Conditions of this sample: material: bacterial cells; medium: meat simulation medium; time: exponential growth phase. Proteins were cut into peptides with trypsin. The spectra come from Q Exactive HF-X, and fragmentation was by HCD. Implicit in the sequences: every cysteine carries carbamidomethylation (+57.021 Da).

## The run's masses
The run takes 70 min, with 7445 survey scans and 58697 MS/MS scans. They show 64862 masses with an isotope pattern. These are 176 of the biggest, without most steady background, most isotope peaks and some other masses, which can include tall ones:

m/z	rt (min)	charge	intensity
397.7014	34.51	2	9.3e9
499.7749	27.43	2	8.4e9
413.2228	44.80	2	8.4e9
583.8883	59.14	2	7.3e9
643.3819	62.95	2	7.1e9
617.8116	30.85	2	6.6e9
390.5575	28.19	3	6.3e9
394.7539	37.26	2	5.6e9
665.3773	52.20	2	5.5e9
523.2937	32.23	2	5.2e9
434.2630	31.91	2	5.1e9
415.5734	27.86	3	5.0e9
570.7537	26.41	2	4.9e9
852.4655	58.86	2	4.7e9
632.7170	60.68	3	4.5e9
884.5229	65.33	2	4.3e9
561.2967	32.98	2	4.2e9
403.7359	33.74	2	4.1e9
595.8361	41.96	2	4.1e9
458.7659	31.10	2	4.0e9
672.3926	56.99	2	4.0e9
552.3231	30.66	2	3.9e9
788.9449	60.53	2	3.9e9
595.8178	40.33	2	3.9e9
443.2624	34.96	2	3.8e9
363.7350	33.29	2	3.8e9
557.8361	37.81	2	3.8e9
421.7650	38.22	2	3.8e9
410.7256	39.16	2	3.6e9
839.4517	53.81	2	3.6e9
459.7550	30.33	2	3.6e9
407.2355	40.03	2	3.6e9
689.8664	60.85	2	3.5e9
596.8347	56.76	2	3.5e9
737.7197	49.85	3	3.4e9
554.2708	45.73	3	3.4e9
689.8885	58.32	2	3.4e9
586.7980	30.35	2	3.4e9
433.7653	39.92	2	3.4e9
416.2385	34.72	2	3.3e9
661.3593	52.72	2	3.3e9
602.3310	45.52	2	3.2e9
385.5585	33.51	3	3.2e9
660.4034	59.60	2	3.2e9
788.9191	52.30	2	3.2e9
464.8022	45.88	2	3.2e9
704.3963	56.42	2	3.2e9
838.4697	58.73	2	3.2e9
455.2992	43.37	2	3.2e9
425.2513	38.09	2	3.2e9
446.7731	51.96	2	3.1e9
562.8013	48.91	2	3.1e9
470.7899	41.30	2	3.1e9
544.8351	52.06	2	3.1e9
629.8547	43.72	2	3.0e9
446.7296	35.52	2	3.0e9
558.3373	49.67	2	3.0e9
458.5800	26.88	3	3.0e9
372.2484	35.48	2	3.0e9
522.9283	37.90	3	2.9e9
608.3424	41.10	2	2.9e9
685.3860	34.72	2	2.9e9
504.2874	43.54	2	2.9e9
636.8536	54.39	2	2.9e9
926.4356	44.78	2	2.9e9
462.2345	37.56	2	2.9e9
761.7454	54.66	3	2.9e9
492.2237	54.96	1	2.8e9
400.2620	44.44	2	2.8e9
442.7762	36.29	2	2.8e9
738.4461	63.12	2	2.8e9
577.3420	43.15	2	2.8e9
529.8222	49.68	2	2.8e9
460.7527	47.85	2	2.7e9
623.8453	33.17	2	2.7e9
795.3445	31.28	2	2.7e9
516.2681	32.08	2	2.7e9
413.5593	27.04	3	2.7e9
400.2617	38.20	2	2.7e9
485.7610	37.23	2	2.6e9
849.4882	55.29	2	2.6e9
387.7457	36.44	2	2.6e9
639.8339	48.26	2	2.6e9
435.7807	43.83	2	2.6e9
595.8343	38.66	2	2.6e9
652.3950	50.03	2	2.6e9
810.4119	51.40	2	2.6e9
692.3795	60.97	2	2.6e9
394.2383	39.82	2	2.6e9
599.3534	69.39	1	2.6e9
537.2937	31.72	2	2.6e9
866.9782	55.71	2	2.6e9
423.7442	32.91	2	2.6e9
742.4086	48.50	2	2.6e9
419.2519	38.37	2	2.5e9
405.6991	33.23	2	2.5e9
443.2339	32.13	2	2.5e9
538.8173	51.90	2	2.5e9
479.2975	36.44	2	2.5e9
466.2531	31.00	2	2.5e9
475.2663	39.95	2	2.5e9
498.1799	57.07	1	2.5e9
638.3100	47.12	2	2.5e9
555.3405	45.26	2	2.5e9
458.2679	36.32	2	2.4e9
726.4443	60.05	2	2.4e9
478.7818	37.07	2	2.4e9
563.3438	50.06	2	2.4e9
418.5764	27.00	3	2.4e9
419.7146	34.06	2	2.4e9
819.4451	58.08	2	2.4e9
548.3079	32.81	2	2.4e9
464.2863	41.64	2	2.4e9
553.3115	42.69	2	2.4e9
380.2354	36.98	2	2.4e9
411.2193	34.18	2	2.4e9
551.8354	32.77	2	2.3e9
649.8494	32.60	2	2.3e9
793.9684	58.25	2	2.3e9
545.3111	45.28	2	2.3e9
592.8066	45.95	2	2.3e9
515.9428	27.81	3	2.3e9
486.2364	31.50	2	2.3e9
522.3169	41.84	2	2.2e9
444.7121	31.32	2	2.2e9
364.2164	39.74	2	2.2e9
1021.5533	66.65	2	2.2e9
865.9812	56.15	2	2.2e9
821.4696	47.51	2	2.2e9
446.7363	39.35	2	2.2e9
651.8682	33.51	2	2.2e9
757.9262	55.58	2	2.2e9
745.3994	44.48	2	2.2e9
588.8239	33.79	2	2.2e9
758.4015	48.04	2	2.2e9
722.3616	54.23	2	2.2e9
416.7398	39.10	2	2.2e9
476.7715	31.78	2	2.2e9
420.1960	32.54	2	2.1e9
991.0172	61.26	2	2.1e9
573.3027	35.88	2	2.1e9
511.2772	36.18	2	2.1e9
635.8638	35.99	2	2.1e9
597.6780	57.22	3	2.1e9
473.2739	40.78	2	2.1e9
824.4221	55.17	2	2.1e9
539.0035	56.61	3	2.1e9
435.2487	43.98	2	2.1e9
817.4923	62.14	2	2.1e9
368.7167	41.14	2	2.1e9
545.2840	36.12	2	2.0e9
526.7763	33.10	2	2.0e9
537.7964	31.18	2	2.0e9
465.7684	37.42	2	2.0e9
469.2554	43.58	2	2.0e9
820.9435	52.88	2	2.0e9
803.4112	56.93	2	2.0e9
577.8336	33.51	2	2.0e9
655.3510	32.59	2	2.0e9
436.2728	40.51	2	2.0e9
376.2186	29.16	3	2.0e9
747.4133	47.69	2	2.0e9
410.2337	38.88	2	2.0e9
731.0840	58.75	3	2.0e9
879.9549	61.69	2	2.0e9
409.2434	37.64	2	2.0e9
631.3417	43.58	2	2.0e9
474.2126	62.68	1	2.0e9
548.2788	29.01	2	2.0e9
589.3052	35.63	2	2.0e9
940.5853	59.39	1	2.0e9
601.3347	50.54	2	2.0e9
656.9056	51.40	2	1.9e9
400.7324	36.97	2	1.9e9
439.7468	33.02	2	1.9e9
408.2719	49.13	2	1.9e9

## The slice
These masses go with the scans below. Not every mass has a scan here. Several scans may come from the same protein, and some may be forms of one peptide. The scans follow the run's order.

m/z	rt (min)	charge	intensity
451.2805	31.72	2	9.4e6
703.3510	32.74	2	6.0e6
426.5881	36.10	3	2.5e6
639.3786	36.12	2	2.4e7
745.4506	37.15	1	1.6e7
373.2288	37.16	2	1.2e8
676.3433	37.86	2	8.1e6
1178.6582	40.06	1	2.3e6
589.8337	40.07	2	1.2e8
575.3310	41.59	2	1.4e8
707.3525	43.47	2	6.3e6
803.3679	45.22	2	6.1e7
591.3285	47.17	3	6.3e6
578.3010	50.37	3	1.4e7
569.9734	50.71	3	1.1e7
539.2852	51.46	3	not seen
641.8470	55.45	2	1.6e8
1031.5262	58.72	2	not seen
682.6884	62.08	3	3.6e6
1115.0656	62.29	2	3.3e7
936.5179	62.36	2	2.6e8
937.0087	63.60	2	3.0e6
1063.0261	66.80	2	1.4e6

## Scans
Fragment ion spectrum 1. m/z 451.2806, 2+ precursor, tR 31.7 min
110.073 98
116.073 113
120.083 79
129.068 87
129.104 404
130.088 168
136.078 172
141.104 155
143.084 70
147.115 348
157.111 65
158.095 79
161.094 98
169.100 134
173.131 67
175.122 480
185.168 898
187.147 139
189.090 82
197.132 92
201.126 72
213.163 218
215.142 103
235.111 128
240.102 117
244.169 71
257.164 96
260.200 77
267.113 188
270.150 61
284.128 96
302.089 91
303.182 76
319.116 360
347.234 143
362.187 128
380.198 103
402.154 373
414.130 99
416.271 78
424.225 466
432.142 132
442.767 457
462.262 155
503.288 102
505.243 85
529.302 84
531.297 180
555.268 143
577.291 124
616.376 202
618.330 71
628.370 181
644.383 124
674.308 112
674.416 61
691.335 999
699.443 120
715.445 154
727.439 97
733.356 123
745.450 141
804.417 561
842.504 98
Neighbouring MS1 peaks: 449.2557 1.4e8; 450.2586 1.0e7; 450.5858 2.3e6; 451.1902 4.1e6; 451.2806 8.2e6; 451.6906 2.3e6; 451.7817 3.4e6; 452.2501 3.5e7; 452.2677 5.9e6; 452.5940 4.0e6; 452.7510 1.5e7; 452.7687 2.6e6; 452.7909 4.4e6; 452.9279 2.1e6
Assigned peaks: 175.122 -> y1 | 674.416 -> y6 | 745.450 -> y7 | 529.302 -> b5 | 628.370 -> b6 | 727.439 -> b7 | 157.111 -> y1-18 | 158.095 -> y1-17 | 257.164 -> y2-17 | 699.443 -> a7 | 442.767 -> precursor-17^2+
Interpretation: RAMIGVVR 65%
Protein: Glycine--tRNA ligase beta subunit (glyS, A0A1D2LCX4), if the peptide is right
Probable co-eluting peptide: VLNDDSLK (2+), giving 147.115 -> y1 | 213.163 -> b2 | 260.200 -> y2 | 347.234 -> y3 | 462.262 -> y4 | 577.291 -> y5 | 691.335 -> y6 | 804.417 -> y7

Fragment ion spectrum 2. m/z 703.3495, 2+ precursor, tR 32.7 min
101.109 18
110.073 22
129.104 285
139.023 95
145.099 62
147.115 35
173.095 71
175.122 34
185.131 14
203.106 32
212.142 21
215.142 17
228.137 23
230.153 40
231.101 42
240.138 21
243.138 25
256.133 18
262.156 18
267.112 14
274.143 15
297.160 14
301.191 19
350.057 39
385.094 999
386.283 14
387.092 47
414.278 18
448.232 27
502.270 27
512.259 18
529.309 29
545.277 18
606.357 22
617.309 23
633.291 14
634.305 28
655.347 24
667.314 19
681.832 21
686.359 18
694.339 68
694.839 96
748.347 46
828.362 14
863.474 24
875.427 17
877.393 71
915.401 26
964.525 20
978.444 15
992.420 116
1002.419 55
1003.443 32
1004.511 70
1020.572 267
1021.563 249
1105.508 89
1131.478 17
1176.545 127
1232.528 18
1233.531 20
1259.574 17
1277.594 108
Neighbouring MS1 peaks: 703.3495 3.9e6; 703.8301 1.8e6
Assigned peaks: 175.122 -> y1 | 262.156 -> y2 | 448.232 -> y3 | 634.305 -> y5 | 748.347 -> y6 | 877.393 -> y7 | 992.420 -> y8 | 1105.508 -> y9 | 1176.545 -> y10 | 1277.594 -> y11 | 230.153 -> b2 | 301.191 -> b3 | 414.278 -> b4 | 529.309 -> b5 | 1259.574 -> y11-18 | 212.142 -> b2-18 | 101.109 -> a1 | 386.283 -> a4 | 694.339 -> precursor-18^2+ | 694.839 -> precursor-17^2+
Interpretation: KTALDENGEWSR 99%
Protein: Glycine--tRNA ligase beta subunit (glyS, A0A1D2LCX4)

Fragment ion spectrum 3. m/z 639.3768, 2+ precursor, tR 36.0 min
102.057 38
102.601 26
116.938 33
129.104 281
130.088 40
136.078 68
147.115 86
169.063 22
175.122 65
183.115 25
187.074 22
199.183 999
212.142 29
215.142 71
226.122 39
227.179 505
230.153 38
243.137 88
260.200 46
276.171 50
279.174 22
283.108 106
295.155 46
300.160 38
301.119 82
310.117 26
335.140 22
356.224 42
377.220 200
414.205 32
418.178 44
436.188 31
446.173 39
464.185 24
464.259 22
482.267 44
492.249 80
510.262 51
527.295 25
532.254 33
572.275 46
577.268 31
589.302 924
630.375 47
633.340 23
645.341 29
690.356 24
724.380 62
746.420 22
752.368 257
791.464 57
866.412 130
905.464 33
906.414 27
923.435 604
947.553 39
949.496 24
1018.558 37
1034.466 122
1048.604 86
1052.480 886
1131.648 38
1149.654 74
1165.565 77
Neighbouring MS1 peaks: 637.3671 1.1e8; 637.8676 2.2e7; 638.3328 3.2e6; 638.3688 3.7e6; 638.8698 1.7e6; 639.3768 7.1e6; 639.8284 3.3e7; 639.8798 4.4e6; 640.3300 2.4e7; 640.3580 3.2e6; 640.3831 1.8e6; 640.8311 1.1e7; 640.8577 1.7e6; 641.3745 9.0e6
Assigned peaks: 147.115 -> y1 | 260.200 -> y2 | 791.464 -> y7 | 947.553 -> y9 | 1048.604 -> y10 | 1149.654 -> y11 | 230.153 -> b2 | 905.464 -> b9 | 1018.558 -> b10 | 1131.648 -> b11 | 129.104 -> y1-18 | 130.088 -> y1-17 | 212.142 -> b2-18 | 630.375 -> precursor-18^2+ | 102.057 -> Imm-E
Interpretation: KTTGVSTTELLK 90%
Protein: Glycine--tRNA ligase beta subunit (glyS, A0A1D2LCX4)
Probable co-eluting peptide: LLEGNYPDTTR (2+), giving 175.122 -> y1 | 227.179 -> b2 | 276.171 -> y2 | 356.224 -> b3 | 377.220 -> y3 | 492.249 -> y4 | 589.302 -> y5 | 690.356 -> b6 | 752.368 -> y6 | 866.412 -> y7 | 923.435 -> y8 | 1052.480 -> y9 | 1165.565 -> y10

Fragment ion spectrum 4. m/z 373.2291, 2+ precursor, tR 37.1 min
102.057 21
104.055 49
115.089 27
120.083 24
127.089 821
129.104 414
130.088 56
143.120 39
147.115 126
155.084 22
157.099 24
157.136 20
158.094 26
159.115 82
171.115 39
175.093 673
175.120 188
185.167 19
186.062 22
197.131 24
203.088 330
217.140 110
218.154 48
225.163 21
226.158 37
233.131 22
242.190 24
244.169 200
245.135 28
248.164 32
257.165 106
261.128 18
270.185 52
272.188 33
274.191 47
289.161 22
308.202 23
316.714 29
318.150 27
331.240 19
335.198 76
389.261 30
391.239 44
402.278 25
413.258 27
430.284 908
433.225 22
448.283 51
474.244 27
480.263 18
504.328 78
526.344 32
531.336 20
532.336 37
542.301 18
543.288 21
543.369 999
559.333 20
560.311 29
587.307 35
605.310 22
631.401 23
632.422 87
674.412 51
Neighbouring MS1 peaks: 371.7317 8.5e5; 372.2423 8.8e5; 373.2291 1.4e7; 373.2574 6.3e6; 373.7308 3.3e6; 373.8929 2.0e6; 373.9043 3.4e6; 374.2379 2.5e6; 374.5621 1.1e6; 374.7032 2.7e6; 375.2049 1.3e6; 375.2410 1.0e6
Assigned peaks: 175.120 -> y1 | 274.191 -> y2 | 430.284 -> y4 | 543.369 -> y5 | 272.188 -> y5^2+ | 674.412 -> y6 | 203.088 -> b2 | 158.094 -> y1-17 | 257.165 -> y2-17 | 413.258 -> y4-17 | 526.344 -> y5-17 | 175.093 -> a2 | 129.104 -> int GV-28 | 143.120 -> int IG-28 | 157.099 -> int GV | 171.115 -> int IG | 217.140 -> int MI-28 | 245.135 -> int MI | 270.185 -> int IGV | 104.055 -> Imm-M
Interpretation: AMIGVVR 95%
Protein: Glycine--tRNA ligase beta subunit (glyS, A0A1D2LCX4)

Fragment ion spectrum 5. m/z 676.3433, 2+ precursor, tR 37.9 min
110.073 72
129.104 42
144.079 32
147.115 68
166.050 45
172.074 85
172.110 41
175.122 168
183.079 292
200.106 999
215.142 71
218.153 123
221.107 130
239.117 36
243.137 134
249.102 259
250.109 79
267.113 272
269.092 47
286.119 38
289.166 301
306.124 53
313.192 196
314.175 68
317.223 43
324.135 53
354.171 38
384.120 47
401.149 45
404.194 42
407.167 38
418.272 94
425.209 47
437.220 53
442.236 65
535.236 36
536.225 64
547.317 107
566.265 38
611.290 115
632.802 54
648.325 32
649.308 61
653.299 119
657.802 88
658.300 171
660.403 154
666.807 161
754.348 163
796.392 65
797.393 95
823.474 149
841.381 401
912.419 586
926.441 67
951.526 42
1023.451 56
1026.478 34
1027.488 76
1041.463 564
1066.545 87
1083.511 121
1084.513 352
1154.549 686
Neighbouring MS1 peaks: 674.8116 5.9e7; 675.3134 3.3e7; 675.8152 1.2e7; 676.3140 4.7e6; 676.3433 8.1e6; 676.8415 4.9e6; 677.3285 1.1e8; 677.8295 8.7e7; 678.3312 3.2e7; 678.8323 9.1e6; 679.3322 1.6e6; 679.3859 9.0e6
Assigned peaks: 147.115 -> y1 | 218.153 -> y2 | 317.223 -> y3 | 418.272 -> y4 | 547.317 -> y5 | 660.403 -> y6 | 823.474 -> y7 | 951.526 -> y8 | 172.074 -> b2 | 286.119 -> b3 | 401.149 -> b4 | 129.104 -> y1-18 | 269.092 -> b3-17 | 384.120 -> b4-17 | 144.079 -> a2
Interpretation: NGNDQYLETVAK 90%
Protein: Glycine--tRNA ligase beta subunit (glyS, A0A1D2LCX4)
Probable co-eluting peptide: AQLEASTSEFDR (2+), giving 175.122 -> y1 | 200.106 -> b2 | 313.192 -> b3 | 437.220 -> y3 | 442.236 -> b4 | 566.265 -> y4 | 653.299 -> y5 | 754.348 -> y6 | 841.381 -> y7 | 912.419 -> y8 | 1041.463 -> y9 | 1154.549 -> y10

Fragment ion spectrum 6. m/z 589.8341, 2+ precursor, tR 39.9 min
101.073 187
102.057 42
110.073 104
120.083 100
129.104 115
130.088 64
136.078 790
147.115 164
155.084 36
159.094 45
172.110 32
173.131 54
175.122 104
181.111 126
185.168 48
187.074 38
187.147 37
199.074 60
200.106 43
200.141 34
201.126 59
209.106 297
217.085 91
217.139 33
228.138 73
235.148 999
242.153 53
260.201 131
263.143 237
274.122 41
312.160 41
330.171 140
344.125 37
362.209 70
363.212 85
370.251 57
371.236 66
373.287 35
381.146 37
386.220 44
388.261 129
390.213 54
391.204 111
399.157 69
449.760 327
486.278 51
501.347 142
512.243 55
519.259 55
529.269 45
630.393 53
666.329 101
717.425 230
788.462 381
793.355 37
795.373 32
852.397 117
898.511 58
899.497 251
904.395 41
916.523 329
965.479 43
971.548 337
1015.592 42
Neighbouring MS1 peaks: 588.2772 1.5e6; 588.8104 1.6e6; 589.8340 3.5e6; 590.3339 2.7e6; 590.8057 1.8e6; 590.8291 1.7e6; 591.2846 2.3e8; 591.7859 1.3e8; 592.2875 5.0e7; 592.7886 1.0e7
Assigned peaks: 147.115 -> y1 | 260.201 -> y2 | 388.261 -> y3 | 501.347 -> y4 | 630.393 -> y5 | 717.425 -> y6 | 788.462 -> y7 | 916.523 -> y8 | 1015.592 -> y9 | 263.143 -> b2 | 391.204 -> b3 | 129.104 -> y1-18 | 130.088 -> y1-17 | 370.251 -> y3-18 | 371.236 -> y3-17 | 386.220 -> y7-17^2+ | 898.511 -> y8-18 | 899.497 -> y8-17 | 449.760 -> y8-18^2+ | 235.148 -> a2 | 363.212 -> a3 | 172.110 -> int QA-28 | 199.074 -> int SE-18 | 200.106 -> int QA | 200.141 -> int VQ-28 | 217.085 -> int SE | 228.138 -> int VQ | 242.153 -> int IQ | 312.160 -> int SEI-18 | 330.171 -> int SEI | 101.073 -> Imm-Q | 102.057 -> Imm-E | 136.078 -> Imm-Y
Interpretation: YVQASEIQLK 99%
Protein: Glycine--tRNA ligase beta subunit (glyS, A0A1D2LCX4)

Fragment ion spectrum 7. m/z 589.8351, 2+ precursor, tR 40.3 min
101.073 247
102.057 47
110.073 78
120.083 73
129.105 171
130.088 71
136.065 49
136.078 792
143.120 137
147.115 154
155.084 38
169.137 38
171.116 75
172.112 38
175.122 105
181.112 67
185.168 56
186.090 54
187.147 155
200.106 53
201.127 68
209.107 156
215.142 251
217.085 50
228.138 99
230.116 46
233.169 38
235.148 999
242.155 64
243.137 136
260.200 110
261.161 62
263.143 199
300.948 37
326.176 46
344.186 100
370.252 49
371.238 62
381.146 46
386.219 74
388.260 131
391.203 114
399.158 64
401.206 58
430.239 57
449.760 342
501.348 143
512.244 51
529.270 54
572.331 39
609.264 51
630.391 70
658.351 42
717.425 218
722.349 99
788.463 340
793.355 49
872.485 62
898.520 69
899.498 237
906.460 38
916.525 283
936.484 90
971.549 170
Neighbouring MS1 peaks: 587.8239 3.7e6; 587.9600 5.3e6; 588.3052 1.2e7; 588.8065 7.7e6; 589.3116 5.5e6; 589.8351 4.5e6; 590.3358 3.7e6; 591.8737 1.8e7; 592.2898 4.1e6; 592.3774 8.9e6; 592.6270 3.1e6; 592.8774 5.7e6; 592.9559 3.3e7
The same precursor as scan 6 and at about the same time. Recurring here: scan 6's y1, y2, y3, y4, y5, y6, y7 and y8.
Assigned peaks: 147.115 -> y1 | 260.200 -> y2 | 388.260 -> y3 | 501.348 -> y4 | 630.391 -> y5 | 717.425 -> y6 | 788.463 -> y7 | 916.525 -> y8 | 263.143 -> b2 | 391.203 -> b3 | 129.105 -> y1-18 | 130.088 -> y1-17 | 370.252 -> y3-18 | 371.238 -> y3-17 | 386.219 -> y7-17^2+ | 898.520 -> y8-18 | 899.498 -> y8-17 | 449.760 -> y8-18^2+ | 235.148 -> a2 | 172.112 -> int QA-28 | 200.106 -> int QA | 215.142 -> int EI-28 | 217.085 -> int SE | 228.138 -> int VQ | 242.155 -> int IQ | 243.137 -> int EI | 401.206 -> int ASEI | 101.073 -> Imm-Q | 102.057 -> Imm-E | 136.078 -> Imm-Y
Interpretation: YVQASEIQLK 99%
Protein: Glycine--tRNA ligase beta subunit (glyS, A0A1D2LCX4)

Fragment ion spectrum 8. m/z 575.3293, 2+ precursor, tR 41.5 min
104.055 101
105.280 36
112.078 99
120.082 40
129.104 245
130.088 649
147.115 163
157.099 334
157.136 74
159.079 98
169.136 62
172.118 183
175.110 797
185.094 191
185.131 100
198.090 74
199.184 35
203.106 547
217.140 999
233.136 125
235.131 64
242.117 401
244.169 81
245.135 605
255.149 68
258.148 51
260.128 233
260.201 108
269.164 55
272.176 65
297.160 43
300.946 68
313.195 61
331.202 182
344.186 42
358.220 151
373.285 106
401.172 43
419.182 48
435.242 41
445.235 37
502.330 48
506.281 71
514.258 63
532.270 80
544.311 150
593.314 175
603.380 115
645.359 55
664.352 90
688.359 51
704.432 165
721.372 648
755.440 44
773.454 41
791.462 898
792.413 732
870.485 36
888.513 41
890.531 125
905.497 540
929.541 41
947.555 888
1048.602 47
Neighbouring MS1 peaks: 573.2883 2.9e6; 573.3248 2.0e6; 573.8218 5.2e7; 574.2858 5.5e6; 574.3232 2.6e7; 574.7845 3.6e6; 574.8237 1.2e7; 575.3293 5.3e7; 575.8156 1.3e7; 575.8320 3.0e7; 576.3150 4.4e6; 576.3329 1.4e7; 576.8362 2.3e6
Compared with scan 3, the neutral mass is about 128.10 Da lighter. Shared peaks include that scan's y1, y2, y7, y9 and y10.
Assigned peaks: 147.115 -> y1 | 260.201 -> y2 | 373.285 -> y3 | 502.330 -> y4 | 603.380 -> y5 | 704.432 -> y6 | 791.462 -> y7 | 890.531 -> y8 | 947.555 -> y9 | 1048.602 -> y10 | 203.106 -> b2 | 260.128 -> b3 | 129.104 -> y1-18 | 130.088 -> y1-17 | 773.454 -> y7-18 | 929.541 -> y9-18 | 185.094 -> b2-18 | 242.117 -> b3-18 | 175.110 -> a2 | 157.099 -> int GV | 159.079 -> int TG | 258.148 -> int TGV | 344.186 -> int TEL | 419.182 -> int STTE | 445.235 -> int TTEL
Interpretation: TTGVSTTELLK 99%
Protein: Glycine--tRNA ligase beta subunit (glyS, A0A1D2LCX4)
Probable co-eluting peptide: MIIAGASAYPR (2+), giving 245.135 -> b2 | 272.176 -> y2 | 358.220 -> b3 | 435.242 -> y3 | 506.281 -> y4 | 593.314 -> y5 | 664.352 -> y6 | 721.372 -> y7 | 792.413 -> y8 | 905.497 -> y9

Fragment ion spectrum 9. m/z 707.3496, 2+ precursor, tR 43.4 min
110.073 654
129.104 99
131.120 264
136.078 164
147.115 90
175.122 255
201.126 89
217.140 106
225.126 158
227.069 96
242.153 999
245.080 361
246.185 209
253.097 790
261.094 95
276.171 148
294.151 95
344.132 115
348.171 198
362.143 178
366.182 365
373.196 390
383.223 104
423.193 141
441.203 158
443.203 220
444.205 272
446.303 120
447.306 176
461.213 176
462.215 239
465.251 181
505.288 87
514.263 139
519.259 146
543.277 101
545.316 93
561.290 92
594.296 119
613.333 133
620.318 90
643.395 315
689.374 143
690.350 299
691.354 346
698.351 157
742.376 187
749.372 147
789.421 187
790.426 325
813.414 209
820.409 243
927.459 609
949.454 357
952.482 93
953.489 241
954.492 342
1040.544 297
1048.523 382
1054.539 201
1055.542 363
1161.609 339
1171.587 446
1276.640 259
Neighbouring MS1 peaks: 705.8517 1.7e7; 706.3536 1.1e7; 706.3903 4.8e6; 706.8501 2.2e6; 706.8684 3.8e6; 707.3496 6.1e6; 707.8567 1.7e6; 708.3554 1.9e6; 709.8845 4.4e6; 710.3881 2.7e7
Assigned peaks: 175.122 -> y1 | 276.171 -> y2 | 519.259 -> y5 | 749.372 -> y7 | 820.409 -> y8 | 949.454 -> y9 | 1048.523 -> y10 | 1161.609 -> y11 | 1276.640 -> y12 | 253.097 -> b2 | 366.182 -> b3 | 465.251 -> b4 | 594.296 -> b5 | 348.171 -> b3-18 | 698.351 -> precursor-18^2+ | 110.073 -> Imm-H
Interpretation: HDIVEAMVGGETR 90%
Protein: Glycine--tRNA ligase beta subunit (glyS, A0A1D2LCX4)
Probable co-eluting peptide: LQMINAEVMAHR (2+), giving 242.153 -> b2 | 373.196 -> b3 | 383.223 -> y3 | 514.263 -> y4 | 613.333 -> y5 | 742.376 -> y6 | 813.414 -> y7 | 927.459 -> y8 | 1040.544 -> y9 | 1171.587 -> y10

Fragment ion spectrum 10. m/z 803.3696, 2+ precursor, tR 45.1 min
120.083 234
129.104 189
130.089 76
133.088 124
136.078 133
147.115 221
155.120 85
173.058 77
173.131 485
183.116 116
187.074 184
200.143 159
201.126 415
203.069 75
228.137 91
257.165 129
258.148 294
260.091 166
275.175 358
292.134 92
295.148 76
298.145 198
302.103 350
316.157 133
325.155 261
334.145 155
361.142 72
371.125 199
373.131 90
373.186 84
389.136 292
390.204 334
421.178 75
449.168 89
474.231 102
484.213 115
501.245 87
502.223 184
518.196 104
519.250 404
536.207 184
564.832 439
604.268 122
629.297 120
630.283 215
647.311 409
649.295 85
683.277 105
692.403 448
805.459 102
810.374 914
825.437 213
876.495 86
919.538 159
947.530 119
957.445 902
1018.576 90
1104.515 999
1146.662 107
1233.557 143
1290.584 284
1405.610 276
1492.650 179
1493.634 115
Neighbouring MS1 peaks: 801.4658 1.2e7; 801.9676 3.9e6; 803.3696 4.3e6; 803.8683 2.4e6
Assigned peaks: 147.115 -> y1 | 275.175 -> y2 | 390.204 -> y3 | 519.250 -> y4 | 647.311 -> y5 | 810.374 -> y6 | 957.445 -> y7 | 1104.515 -> y8 | 1233.557 -> y9 | 1290.584 -> y10 | 1405.610 -> y11 | 1492.650 -> y12 | 201.126 -> b2 | 316.157 -> b3 | 502.223 -> b5 | 649.295 -> b6 | 129.104 -> y1-18 | 130.089 -> y1-17 | 257.165 -> y2-18 | 258.148 -> y2-17 | 629.297 -> y5-18 | 630.283 -> y5-17 | 183.116 -> b2-18 | 298.145 -> b3-18 | 484.213 -> b5-18 | 173.131 -> a2 | 173.058 -> int DG | 187.074 -> int GE | 203.069 -> int SD | 260.091 -> int SDG | 292.134 -> int YQ | 295.148 -> int FF | 302.103 -> int DGE | 334.145 -> int GEF | 389.136 -> int SDGE | 421.178 -> int YQE | 536.207 -> int YQED | 120.083 -> Imm-F | 136.078 -> Imm-Y
Interpretation: LSDGEFFYQEDQK 99%
Protein: Glycine--tRNA ligase beta subunit (glyS, A0A1D2LCX4)

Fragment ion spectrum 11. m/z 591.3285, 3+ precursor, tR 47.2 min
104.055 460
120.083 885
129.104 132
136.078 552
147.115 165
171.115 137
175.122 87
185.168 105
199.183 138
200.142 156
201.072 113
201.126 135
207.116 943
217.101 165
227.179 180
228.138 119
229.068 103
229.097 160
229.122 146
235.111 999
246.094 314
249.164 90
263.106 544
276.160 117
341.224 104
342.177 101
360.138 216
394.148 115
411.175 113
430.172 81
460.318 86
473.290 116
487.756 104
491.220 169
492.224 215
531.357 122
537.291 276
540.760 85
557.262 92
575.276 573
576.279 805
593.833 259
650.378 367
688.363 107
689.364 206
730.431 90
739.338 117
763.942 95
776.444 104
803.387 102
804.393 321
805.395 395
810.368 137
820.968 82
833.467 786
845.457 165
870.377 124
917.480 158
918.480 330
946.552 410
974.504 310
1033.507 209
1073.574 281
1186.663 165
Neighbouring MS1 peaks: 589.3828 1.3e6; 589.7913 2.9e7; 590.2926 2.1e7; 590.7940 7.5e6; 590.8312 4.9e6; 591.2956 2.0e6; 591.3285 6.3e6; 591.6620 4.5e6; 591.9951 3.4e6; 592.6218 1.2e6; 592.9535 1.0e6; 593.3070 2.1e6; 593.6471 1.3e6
Assigned peaks: 175.122 -> y1 | 473.290 -> y4 | 730.431 -> y6 | 845.457 -> y7 | 974.504 -> y8 | 487.756 -> y8^2+ | 1073.574 -> y9 | 537.291 -> y9^2+ | 1186.663 -> y10 | 593.833 -> y10^2+ | 650.378 -> y11^2+ | 763.942 -> y13^2+ | 820.968 -> y14^2+ | 246.094 -> b2 | 360.138 -> b3 | 229.068 -> b2-17 | 341.224 -> int NIL | 104.055 -> Imm-M
Interpretation: MNNILLVEDEKNLAR 99%
Protein: DNA-binding response regulator (ykoG, A0A1D2KQA7)
Probable co-eluting peptide: FDIDIPSDEK (2+), giving 147.115 -> y1 | 263.106 -> b2 | 276.160 -> y2 | 491.220 -> b4 | 575.276 -> y5 | 688.363 -> y6 | 803.387 -> y7

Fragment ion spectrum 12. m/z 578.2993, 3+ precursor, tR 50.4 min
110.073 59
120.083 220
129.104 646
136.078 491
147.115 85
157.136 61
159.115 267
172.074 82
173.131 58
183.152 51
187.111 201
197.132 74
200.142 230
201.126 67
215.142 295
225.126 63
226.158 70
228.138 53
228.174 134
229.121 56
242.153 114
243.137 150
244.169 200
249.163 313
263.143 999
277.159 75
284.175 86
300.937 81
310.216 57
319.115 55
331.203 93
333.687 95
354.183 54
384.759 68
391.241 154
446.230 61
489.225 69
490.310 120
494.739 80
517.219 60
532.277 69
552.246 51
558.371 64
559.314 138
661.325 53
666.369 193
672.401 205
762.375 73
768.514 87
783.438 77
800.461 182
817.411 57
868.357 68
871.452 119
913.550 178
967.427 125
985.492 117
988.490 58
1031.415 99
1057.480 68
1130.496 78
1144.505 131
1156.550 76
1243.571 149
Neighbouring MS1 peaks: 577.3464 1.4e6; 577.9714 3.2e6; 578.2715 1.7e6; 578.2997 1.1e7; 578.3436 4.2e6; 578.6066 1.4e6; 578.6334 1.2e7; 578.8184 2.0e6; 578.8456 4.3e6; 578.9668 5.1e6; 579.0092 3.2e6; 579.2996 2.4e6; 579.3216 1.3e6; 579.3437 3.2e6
Assigned peaks: 263.143 -> y2 | 391.241 -> y3 | 490.310 -> y4 | 817.411 -> y15^2+ | 187.111 -> b2 | 967.427 -> b10 | 1130.496 -> b11 | 1243.571 -> b12 | 159.115 -> a2 | 110.073 -> Imm-H | 120.083 -> Imm-F | 136.078 -> Imm-Y
Interpretation: VSGLDHGADDYIVKPF 90%
Protein: DNA-binding response regulator (ykoG, A0A1D2KQA7)

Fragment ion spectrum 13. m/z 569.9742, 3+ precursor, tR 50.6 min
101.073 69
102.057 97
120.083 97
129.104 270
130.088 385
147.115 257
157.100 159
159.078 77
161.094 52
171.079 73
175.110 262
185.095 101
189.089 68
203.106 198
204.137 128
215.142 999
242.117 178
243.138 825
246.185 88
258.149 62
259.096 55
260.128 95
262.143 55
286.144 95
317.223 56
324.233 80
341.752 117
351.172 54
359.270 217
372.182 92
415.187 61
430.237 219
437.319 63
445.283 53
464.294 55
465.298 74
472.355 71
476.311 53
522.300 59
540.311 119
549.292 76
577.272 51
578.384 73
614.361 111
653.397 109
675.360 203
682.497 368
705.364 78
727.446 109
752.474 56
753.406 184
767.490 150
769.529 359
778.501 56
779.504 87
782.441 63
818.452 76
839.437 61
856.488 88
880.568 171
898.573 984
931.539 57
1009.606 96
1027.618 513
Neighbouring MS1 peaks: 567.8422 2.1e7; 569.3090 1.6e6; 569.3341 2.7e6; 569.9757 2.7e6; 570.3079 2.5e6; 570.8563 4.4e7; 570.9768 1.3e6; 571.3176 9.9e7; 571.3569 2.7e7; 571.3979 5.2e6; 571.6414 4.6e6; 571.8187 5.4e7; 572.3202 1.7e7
Against scan 8, the neutral mass is about 558.26 Da heavier. Recurring here: that scan's b2, b3 and y1. Shifted by that mass: that scan's y2 to 818.452 (y6 here), y3 to 931.539 (y7 here).
Assigned peaks: 147.115 -> y1 | 262.143 -> y2 | 577.272 -> y4 | 705.364 -> y5 | 818.452 -> y6 | 931.539 -> y7 | 675.360 -> y11^2+ | 753.406 -> y13^2+ | 203.106 -> b2 | 260.128 -> b3 | 129.104 -> y1-18 | 130.088 -> y1-17 | 185.095 -> b2-18 | 242.117 -> b3-18 | 175.110 -> a2 | 258.149 -> int TGV | 102.057 -> Imm-E
Interpretation: TTGVSTTELLKEWDK 99%
Protein: Glycine--tRNA ligase beta subunit (glyS, A0A1D2LCX4)

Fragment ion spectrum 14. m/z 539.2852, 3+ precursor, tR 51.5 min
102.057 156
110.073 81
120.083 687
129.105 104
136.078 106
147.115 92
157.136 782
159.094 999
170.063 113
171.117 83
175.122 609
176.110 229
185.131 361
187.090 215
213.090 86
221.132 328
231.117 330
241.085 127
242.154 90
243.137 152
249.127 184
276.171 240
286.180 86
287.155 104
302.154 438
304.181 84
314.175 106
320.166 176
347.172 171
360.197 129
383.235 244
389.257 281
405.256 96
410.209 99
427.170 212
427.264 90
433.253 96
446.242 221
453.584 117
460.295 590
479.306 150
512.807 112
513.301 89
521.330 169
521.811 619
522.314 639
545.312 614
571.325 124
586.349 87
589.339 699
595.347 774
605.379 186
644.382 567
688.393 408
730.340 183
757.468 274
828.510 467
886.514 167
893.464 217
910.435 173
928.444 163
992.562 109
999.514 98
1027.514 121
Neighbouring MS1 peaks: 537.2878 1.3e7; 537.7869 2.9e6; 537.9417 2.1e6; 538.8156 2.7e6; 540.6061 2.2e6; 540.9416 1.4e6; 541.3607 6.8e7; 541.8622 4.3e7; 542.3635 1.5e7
Assigned peaks: 175.122 -> y1 | 276.171 -> y2 | 389.257 -> y3 | 460.295 -> y4 | 589.339 -> y5 | 886.514 -> y8 | 521.811 -> y9^2+ | 595.347 -> y10^2+ | 688.393 -> y11^2+ | 241.085 -> b2 | 427.170 -> b3 | 730.340 -> b5 | 928.444 -> b7 | 1027.514 -> b8 | 571.325 -> y5-18 | 512.807 -> y9-18^2+ | 513.301 -> y9-17^2+ | 910.435 -> b7-18 | 102.057 -> a1 | 213.090 -> a2 | 999.514 -> a8 | 157.136 -> int AL-28 | 185.131 -> int AL | 286.180 -> int ALT | 304.181 -> int FR | 314.175 -> int EAL | 120.083 -> Imm-F | 159.094 -> Imm-W | 522.314 -> y9^2+ isotope
Interpretation: EE[Dehydrated]WFRPTVEALTR 45%; or E[Dehydrated]EWFRPTVEALTR 45%
Protein: Glycine--tRNA ligase beta subunit (glyS, A0A1D2LCX4)

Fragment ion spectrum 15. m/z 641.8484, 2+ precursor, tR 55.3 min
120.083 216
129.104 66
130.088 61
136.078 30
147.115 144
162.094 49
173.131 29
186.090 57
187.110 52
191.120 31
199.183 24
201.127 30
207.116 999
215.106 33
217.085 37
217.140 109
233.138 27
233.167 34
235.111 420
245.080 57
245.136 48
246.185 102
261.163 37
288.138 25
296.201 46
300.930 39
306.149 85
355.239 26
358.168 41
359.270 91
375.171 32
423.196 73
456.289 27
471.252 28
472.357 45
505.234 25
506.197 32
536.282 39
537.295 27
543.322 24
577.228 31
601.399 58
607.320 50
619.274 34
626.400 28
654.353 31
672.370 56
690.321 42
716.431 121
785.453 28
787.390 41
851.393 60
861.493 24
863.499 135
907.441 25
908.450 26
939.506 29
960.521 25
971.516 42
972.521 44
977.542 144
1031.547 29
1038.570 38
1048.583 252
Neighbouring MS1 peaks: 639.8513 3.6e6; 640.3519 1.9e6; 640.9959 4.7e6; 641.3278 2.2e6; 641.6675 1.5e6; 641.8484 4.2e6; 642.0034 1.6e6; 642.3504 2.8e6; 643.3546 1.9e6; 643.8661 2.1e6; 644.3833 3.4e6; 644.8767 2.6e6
Assigned peaks: 147.115 -> y1 | 246.185 -> y2 | 359.270 -> y3 | 472.357 -> y4 | 601.399 -> y5 | 716.431 -> y6 | 863.499 -> y7 | 977.542 -> y8 | 1048.583 -> y9 | 235.111 -> b2 | 306.149 -> b3 | 129.104 -> y1-18 | 130.088 -> y1-17 | 960.521 -> y8-17 | 1031.547 -> y9-17 | 288.138 -> b3-18 | 207.116 -> a2 | 186.090 -> int AN | 217.085 -> int DE-28 | 245.080 -> int DE | 358.168 -> int DEI | 471.252 -> int DEII | 505.234 -> int FDEI | 506.197 -> int NFDE | 120.083 -> Imm-F
Interpretation: SFANFDEIIVK 99%
Protein: Glycine--tRNA ligase beta subunit (glyS, A0A1D2LCX4)

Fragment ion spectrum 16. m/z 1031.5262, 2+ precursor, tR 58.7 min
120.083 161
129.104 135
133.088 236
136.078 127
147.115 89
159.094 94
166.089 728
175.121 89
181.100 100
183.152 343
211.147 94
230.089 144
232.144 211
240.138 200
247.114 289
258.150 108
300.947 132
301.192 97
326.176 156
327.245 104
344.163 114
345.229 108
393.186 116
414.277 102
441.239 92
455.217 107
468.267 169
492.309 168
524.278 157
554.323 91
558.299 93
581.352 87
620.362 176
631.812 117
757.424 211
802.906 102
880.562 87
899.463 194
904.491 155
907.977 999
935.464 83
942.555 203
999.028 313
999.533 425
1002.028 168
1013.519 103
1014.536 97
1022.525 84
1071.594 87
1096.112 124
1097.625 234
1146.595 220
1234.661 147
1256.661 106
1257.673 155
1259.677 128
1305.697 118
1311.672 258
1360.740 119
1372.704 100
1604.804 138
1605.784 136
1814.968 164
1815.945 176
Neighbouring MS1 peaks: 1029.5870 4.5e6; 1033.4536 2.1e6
Assigned peaks: 175.121 -> y1 | 232.144 -> y2 | 345.229 -> y3 | 620.362 -> y5 | 757.424 -> y6 | 904.491 -> y7 | 1146.595 -> y9 | 1259.677 -> y10 | 1360.740 -> y11 | 1604.804 -> y13 | 802.906 -> y13^2+ | 907.977 -> y15^2+ | 247.114 -> b2 | 899.463 -> y15-17^2+ | 935.464 -> b16-17^2+ | 999.028 -> precursor-64^2+ | 1022.525 -> precursor-17^2+ | 326.176 -> int PID | 455.217 -> int PIDE | 120.083 -> Imm-F | 999.533 -> precursor-64^2+ isotope
Interpretation: VM[Oxidation]PIDETLNQFHQFLGR at M+1 99%
Protein: Glycine--tRNA ligase beta subunit (glyS, A0A1D2LCX4)

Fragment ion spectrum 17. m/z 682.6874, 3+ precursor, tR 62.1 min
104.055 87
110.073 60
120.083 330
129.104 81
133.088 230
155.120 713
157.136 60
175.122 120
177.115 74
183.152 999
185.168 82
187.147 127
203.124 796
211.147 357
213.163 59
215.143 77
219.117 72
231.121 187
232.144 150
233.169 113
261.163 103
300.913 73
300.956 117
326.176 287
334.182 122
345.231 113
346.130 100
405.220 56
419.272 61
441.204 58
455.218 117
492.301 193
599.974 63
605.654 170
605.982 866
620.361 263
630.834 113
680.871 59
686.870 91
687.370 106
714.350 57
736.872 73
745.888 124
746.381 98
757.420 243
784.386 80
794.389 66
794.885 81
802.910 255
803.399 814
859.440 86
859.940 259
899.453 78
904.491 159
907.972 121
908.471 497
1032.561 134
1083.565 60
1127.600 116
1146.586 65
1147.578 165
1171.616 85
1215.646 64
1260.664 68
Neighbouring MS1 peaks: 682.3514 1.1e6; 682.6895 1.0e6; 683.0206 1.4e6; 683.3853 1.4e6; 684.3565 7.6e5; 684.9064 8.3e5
Assigned peaks: 175.122 -> y1 | 232.144 -> y2 | 345.231 -> y3 | 492.301 -> y4 | 620.361 -> y5 | 757.420 -> y6 | 904.491 -> y7 | 1032.561 -> y8 | 1147.578 -> y9 | 1260.664 -> y10 | 630.834 -> y10^2+ | 745.888 -> y12^2+ | 803.399 -> y13^2+ | 859.940 -> y14^2+ | 908.471 -> y15^2+ | 605.982 -> y15^3+ | 231.121 -> b2 | 736.872 -> y12-18^2+ | 794.389 -> y13-18^2+ | 794.885 -> y13-17^2+ | 203.124 -> a2 | 183.152 -> int PI-28 | 187.147 -> int TL-28 | 211.147 -> int PI | 215.143 -> int TL | 233.169 -> int FL-28 | 261.163 -> int FL | 326.176 -> int PID | 346.130 -> int DET | 455.218 -> int PIDE | 104.055 -> Imm-M | 110.073 -> Imm-H | 120.083 -> Imm-F
Interpretation: VMPIDETLN[Deamidated]QFHQFLGR 98%
Protein: Glycine--tRNA ligase beta subunit (glyS, A0A1D2LCX4)

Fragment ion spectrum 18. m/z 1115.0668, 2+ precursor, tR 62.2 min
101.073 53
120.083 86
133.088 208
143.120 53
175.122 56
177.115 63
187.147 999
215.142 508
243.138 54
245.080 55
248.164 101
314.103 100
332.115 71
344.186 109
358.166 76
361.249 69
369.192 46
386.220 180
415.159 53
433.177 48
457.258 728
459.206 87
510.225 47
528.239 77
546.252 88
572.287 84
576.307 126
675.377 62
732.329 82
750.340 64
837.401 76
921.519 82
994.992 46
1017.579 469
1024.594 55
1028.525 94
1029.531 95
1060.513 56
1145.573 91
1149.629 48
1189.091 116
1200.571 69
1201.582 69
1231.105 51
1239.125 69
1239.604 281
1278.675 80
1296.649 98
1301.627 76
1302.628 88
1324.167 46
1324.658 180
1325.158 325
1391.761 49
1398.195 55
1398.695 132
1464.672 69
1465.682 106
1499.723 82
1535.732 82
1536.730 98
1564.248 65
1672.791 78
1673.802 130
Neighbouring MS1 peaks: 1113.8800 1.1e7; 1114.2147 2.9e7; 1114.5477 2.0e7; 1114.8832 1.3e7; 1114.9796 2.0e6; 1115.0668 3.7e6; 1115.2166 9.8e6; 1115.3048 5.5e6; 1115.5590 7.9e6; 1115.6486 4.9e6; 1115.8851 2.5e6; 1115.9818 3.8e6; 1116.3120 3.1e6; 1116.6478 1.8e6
Assigned peaks: 248.164 -> y2 | 576.307 -> y5 | 675.377 -> y6 | 921.519 -> y8 | 1149.629 -> y10 | 1278.675 -> y11 | 1391.761 -> y12 | 1536.730 -> b14-18 | 101.073 -> Imm-Q | 120.083 -> Imm-F
Interpretation: SAATYESQLEEVFVVAEQTK 90%
Protein: Glycine--tRNA ligase beta subunit (glyS, A0A1D2LCX4)
Probable co-eluting peptide: TLEDSFGITSGLMTTIHAYTGDQNTLDAPNR (3+), giving 175.122 -> y1 | 215.142 -> b2 | 344.186 -> b3 | 386.220 -> y3 | 457.258 -> y4 | 546.252 -> b5 | 572.287 -> y5 | 750.340 -> b7 | 1028.525 -> y9 | 1200.571 -> y11 | 1301.627 -> y12 | 1535.732 -> y14 | 1672.791 -> y15

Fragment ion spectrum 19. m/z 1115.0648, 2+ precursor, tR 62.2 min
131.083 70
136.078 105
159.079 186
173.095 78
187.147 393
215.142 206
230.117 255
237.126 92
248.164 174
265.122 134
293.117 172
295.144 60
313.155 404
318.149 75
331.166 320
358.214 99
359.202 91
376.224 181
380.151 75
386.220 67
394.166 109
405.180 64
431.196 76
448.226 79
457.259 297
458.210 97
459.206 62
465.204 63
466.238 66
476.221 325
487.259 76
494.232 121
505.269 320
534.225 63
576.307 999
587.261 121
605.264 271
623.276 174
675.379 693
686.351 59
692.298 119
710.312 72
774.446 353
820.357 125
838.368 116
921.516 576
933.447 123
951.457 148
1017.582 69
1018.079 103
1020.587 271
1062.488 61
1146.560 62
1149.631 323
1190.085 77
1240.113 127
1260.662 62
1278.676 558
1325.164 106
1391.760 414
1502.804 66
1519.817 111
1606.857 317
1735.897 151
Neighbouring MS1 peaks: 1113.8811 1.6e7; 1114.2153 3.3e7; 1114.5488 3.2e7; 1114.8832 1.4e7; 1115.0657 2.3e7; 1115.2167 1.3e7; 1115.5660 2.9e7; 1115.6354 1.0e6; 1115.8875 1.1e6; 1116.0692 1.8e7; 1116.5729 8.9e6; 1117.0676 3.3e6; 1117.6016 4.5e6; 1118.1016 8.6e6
The same precursor as scan 18 and at about the same time. Shared peaks include scan 18's y2, y5, y6, y8, y10, y11 and y12.
Assigned peaks: 248.164 -> y2 | 376.224 -> y3 | 505.269 -> y4 | 576.307 -> y5 | 675.379 -> y6 | 774.446 -> y7 | 921.516 -> y8 | 1020.587 -> y9 | 1149.631 -> y10 | 1278.676 -> y11 | 1391.760 -> y12 | 1519.817 -> y13 | 1606.857 -> y14 | 1735.897 -> y15 | 159.079 -> b2 | 230.117 -> b3 | 331.166 -> b4 | 494.232 -> b5 | 623.276 -> b6 | 710.312 -> b7 | 838.368 -> b8 | 951.457 -> b9 | 358.214 -> y3-18 | 359.202 -> y3-17 | 487.259 -> y4-18 | 1260.662 -> y11-18 | 1502.804 -> y13-17 | 313.155 -> b4-18 | 476.221 -> b5-18 | 605.264 -> b6-18 | 692.298 -> b7-18 | 820.357 -> b8-18 | 933.447 -> b9-18 | 1062.488 -> b10-18 | 131.083 -> a2 | 466.238 -> a5 | 173.095 -> int AT | 237.126 -> int TY-28 | 265.122 -> int TY | 293.117 -> int YE | 380.151 -> int YES | 394.166 -> int TYE | 465.204 -> int ATYE | 136.078 -> Imm-Y
Interpretation: SAATYESQLEEVFVVAEQTK 99%
Protein: Glycine--tRNA ligase beta subunit (glyS, A0A1D2LCX4)

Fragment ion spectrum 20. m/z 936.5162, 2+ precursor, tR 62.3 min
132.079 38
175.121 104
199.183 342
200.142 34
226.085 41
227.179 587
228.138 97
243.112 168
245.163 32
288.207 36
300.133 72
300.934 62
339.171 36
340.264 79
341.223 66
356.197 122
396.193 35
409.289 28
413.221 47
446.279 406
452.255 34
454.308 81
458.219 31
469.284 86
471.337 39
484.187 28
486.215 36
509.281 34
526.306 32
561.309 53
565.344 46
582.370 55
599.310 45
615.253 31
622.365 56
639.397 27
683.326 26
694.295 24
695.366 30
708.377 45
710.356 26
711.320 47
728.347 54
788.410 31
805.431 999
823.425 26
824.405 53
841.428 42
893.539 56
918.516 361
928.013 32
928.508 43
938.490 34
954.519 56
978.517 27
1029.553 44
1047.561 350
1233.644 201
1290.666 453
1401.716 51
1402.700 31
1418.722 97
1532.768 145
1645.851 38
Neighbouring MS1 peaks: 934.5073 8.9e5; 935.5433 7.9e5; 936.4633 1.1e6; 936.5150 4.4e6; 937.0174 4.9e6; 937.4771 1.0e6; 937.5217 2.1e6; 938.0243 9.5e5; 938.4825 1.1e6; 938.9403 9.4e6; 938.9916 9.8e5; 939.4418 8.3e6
Assigned peaks: 175.121 -> y1 | 288.207 -> y2 | 446.279 -> y4 | 561.309 -> y5 | 708.377 -> y6 | 805.431 -> y7 | 918.516 -> y8 | 1047.561 -> y9 | 1233.644 -> y10 | 1290.666 -> y11 | 1418.722 -> y12 | 1532.768 -> y13 | 1645.851 -> y14 | 823.425 -> y14^2+ | 227.179 -> b2 | 340.264 -> b3 | 454.308 -> b4 | 582.370 -> b5 | 639.397 -> b6 | 954.519 -> b8 | 788.410 -> y7-17 | 1029.553 -> y9-18 | 565.344 -> b5-17 | 622.365 -> b6-17 | 199.183 -> a2 | 928.013 -> precursor-17^2+ | 200.142 -> int IN-28 | 228.138 -> int IN | 243.112 -> int NQ | 300.133 -> int NQG | 341.223 -> int LIN | 356.197 -> int INQ | 413.221 -> int INQG | 469.284 -> int LINQ | 486.215 -> int NQGW | 928.508 -> precursor-17^2+ isotope
Interpretation: ILINQGWELPFDGTIR 99%
Protein: Glycine--tRNA ligase beta subunit (glyS, A0A1D2LCX4)

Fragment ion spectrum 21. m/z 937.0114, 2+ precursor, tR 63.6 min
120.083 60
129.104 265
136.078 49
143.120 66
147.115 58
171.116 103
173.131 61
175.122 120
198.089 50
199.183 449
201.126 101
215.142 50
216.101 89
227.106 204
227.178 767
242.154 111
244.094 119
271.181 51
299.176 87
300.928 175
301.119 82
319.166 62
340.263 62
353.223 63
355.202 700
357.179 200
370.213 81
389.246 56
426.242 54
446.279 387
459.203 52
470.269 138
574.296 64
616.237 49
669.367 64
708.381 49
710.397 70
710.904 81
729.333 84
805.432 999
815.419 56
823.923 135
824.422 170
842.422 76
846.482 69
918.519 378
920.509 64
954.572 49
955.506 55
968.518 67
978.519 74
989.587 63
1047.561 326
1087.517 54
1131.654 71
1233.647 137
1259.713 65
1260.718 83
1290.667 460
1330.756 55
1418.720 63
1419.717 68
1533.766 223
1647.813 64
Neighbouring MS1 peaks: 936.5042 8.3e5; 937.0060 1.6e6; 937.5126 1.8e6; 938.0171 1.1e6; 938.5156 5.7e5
Relative to scan 20, the neutral mass is about 0.99 Da heavier. Recurring here: scan 20's y4, y6, y7, y8, y9, y10, y11 and y12. Moved by the same mass, divided by the ion's charge: that scan's b8 to 955.506, y13 to 1533.766, y14^2+ to 823.923.
Assigned peaks: 175.122 -> y1 | 446.279 -> y4 | 708.381 -> y6 | 805.432 -> y7 | 918.519 -> y8 | 1047.561 -> y9 | 1233.647 -> y10 | 1290.667 -> y11 | 1418.720 -> y12 | 1533.766 -> y13 | 823.923 -> y14^2+ | 227.178 -> b2 | 340.263 -> b3 | 955.506 -> b8 | 271.181 -> y2-17 | 815.419 -> y14-17^2+ | 199.183 -> a2 | 215.142 -> int TI | 301.119 -> int N[Deamidated]QG | 357.179 -> int IN[Deamidated]Q | 470.269 -> int LIN[Deamidated]Q | 120.083 -> Imm-F | 824.422 -> y14^2+ isotope | 1419.717 -> y12 isotope
Interpretation: ILIN[Deamidated]QGWELPFDGTIR 80%; or ILINQ[Deamidated]GWELPFDGTIR 15%
Protein: Glycine--tRNA ligase beta subunit (glyS, A0A1D2LCX4)

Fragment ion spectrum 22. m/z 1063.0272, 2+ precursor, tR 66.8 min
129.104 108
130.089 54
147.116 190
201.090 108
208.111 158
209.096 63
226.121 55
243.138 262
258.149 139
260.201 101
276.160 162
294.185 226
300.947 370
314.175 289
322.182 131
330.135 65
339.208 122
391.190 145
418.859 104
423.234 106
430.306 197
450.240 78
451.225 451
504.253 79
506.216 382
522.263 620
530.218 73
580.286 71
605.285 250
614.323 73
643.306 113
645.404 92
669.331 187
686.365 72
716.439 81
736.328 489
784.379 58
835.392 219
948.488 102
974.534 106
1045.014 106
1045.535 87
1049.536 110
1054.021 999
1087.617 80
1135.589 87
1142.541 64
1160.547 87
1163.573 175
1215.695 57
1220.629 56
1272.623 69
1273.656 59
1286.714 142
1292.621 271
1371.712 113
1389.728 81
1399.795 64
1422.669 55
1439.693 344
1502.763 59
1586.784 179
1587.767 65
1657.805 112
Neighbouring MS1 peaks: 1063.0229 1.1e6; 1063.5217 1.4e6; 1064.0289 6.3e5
Assigned peaks: 147.116 -> y1 | 276.160 -> y2 | 391.190 -> y3 | 506.216 -> y4 | 605.285 -> y5 | 736.328 -> y6 | 835.392 -> y7 | 948.488 -> y8 | 1049.536 -> y9 | 1163.573 -> y10 | 1292.621 -> y11 | 1439.693 -> y12 | 1586.784 -> y13 | 1657.805 -> y14 | 226.121 -> b2 | 339.208 -> b3 | 686.365 -> b6 | 1389.728 -> b12 | 129.104 -> y1-18 | 130.089 -> y1-17 | 258.149 -> y2-18 | 1422.669 -> y12-17 | 208.111 -> b2-18 | 209.096 -> b2-17 | 322.182 -> b3-17 | 450.240 -> b4-18 | 451.225 -> b4-17 | 522.263 -> b5-17 | 669.331 -> b6-17 | 1160.547 -> b10-17 | 1371.712 -> b12-18 | 1502.763 -> b13-18 | 1054.021 -> precursor-18^2+ | 201.090 -> int EA | 243.138 -> int IE | 314.175 -> int IEA | 330.135 -> int VDD
Interpretation: QPIEAFFENTLVMVDDEK 99%
Protein: Glycine--tRNA ligase beta subunit (glyS, A0A1D2LCX4)

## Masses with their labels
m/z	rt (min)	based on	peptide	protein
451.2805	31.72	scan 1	RAMIGVVR (uncertain)	glyS, if the peptide is right
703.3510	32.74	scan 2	KTALDENGEWSR	glyS
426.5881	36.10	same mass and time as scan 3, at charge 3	KTTGVSTTELLK	glyS
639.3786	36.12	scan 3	KTTGVSTTELLK	glyS
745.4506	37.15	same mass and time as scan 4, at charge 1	AMIGVVR	glyS
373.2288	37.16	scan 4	AMIGVVR	glyS
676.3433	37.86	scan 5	NGNDQYLETVAK	glyS
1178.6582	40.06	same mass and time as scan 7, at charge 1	YVQASEIQLK	glyS
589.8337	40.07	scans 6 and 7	YVQASEIQLK	glyS
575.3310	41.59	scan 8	TTGVSTTELLK	glyS
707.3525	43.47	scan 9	HDIVEAMVGGETR	glyS
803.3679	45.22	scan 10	LSDGEFFYQEDQK	glyS
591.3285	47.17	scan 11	MNNILLVEDEKNLAR	ykoG
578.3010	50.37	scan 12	VSGLDHGADDYIVKPF	ykoG
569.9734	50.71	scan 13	TTGVSTTELLKEWDK	glyS
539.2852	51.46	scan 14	EE[Dehydrated]WFRPTVEALTR (site uncertain)	glyS
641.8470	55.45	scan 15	SFANFDEIIVK	glyS
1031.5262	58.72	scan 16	VM[Oxidation]PIDETLNQFHQFLGR at M+1	glyS
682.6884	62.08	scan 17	VMPIDETLN[Deamidated]QFHQFLGR	glyS
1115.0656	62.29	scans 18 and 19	SAATYESQLEEVFVVAEQTK	glyS
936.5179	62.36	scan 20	ILINQGWELPFDGTIR	glyS
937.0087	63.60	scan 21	ILIN[Deamidated]QGWELPFDGTIR (site uncertain)	glyS
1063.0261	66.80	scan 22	QPIEAFFENTLVMVDDEK	glyS

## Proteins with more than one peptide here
- Scans 2, 3, 4, 5, 6, 7, 8, 9, 10, 13, 14, 15, 16, 17, 18, 19, 20, 21 and 22: 15 peptides of Glycine--tRNA ligase beta subunit (glyS, A0A1D2LCX4). These scans cover residues 18-27, 77-88, 120-135, 198-217, 302-313, 323-335, 482-504, 517-533, 546-558, 576-588, 643-660 and 678-688 of its 688 residues. Scan 1 may belong here too.
- Scans 11 and 12: 2 peptides of DNA-binding response regulator (ykoG, A0A1D2KQA7). These scans cover residues 1-15 and 89-104 of its 227 residues.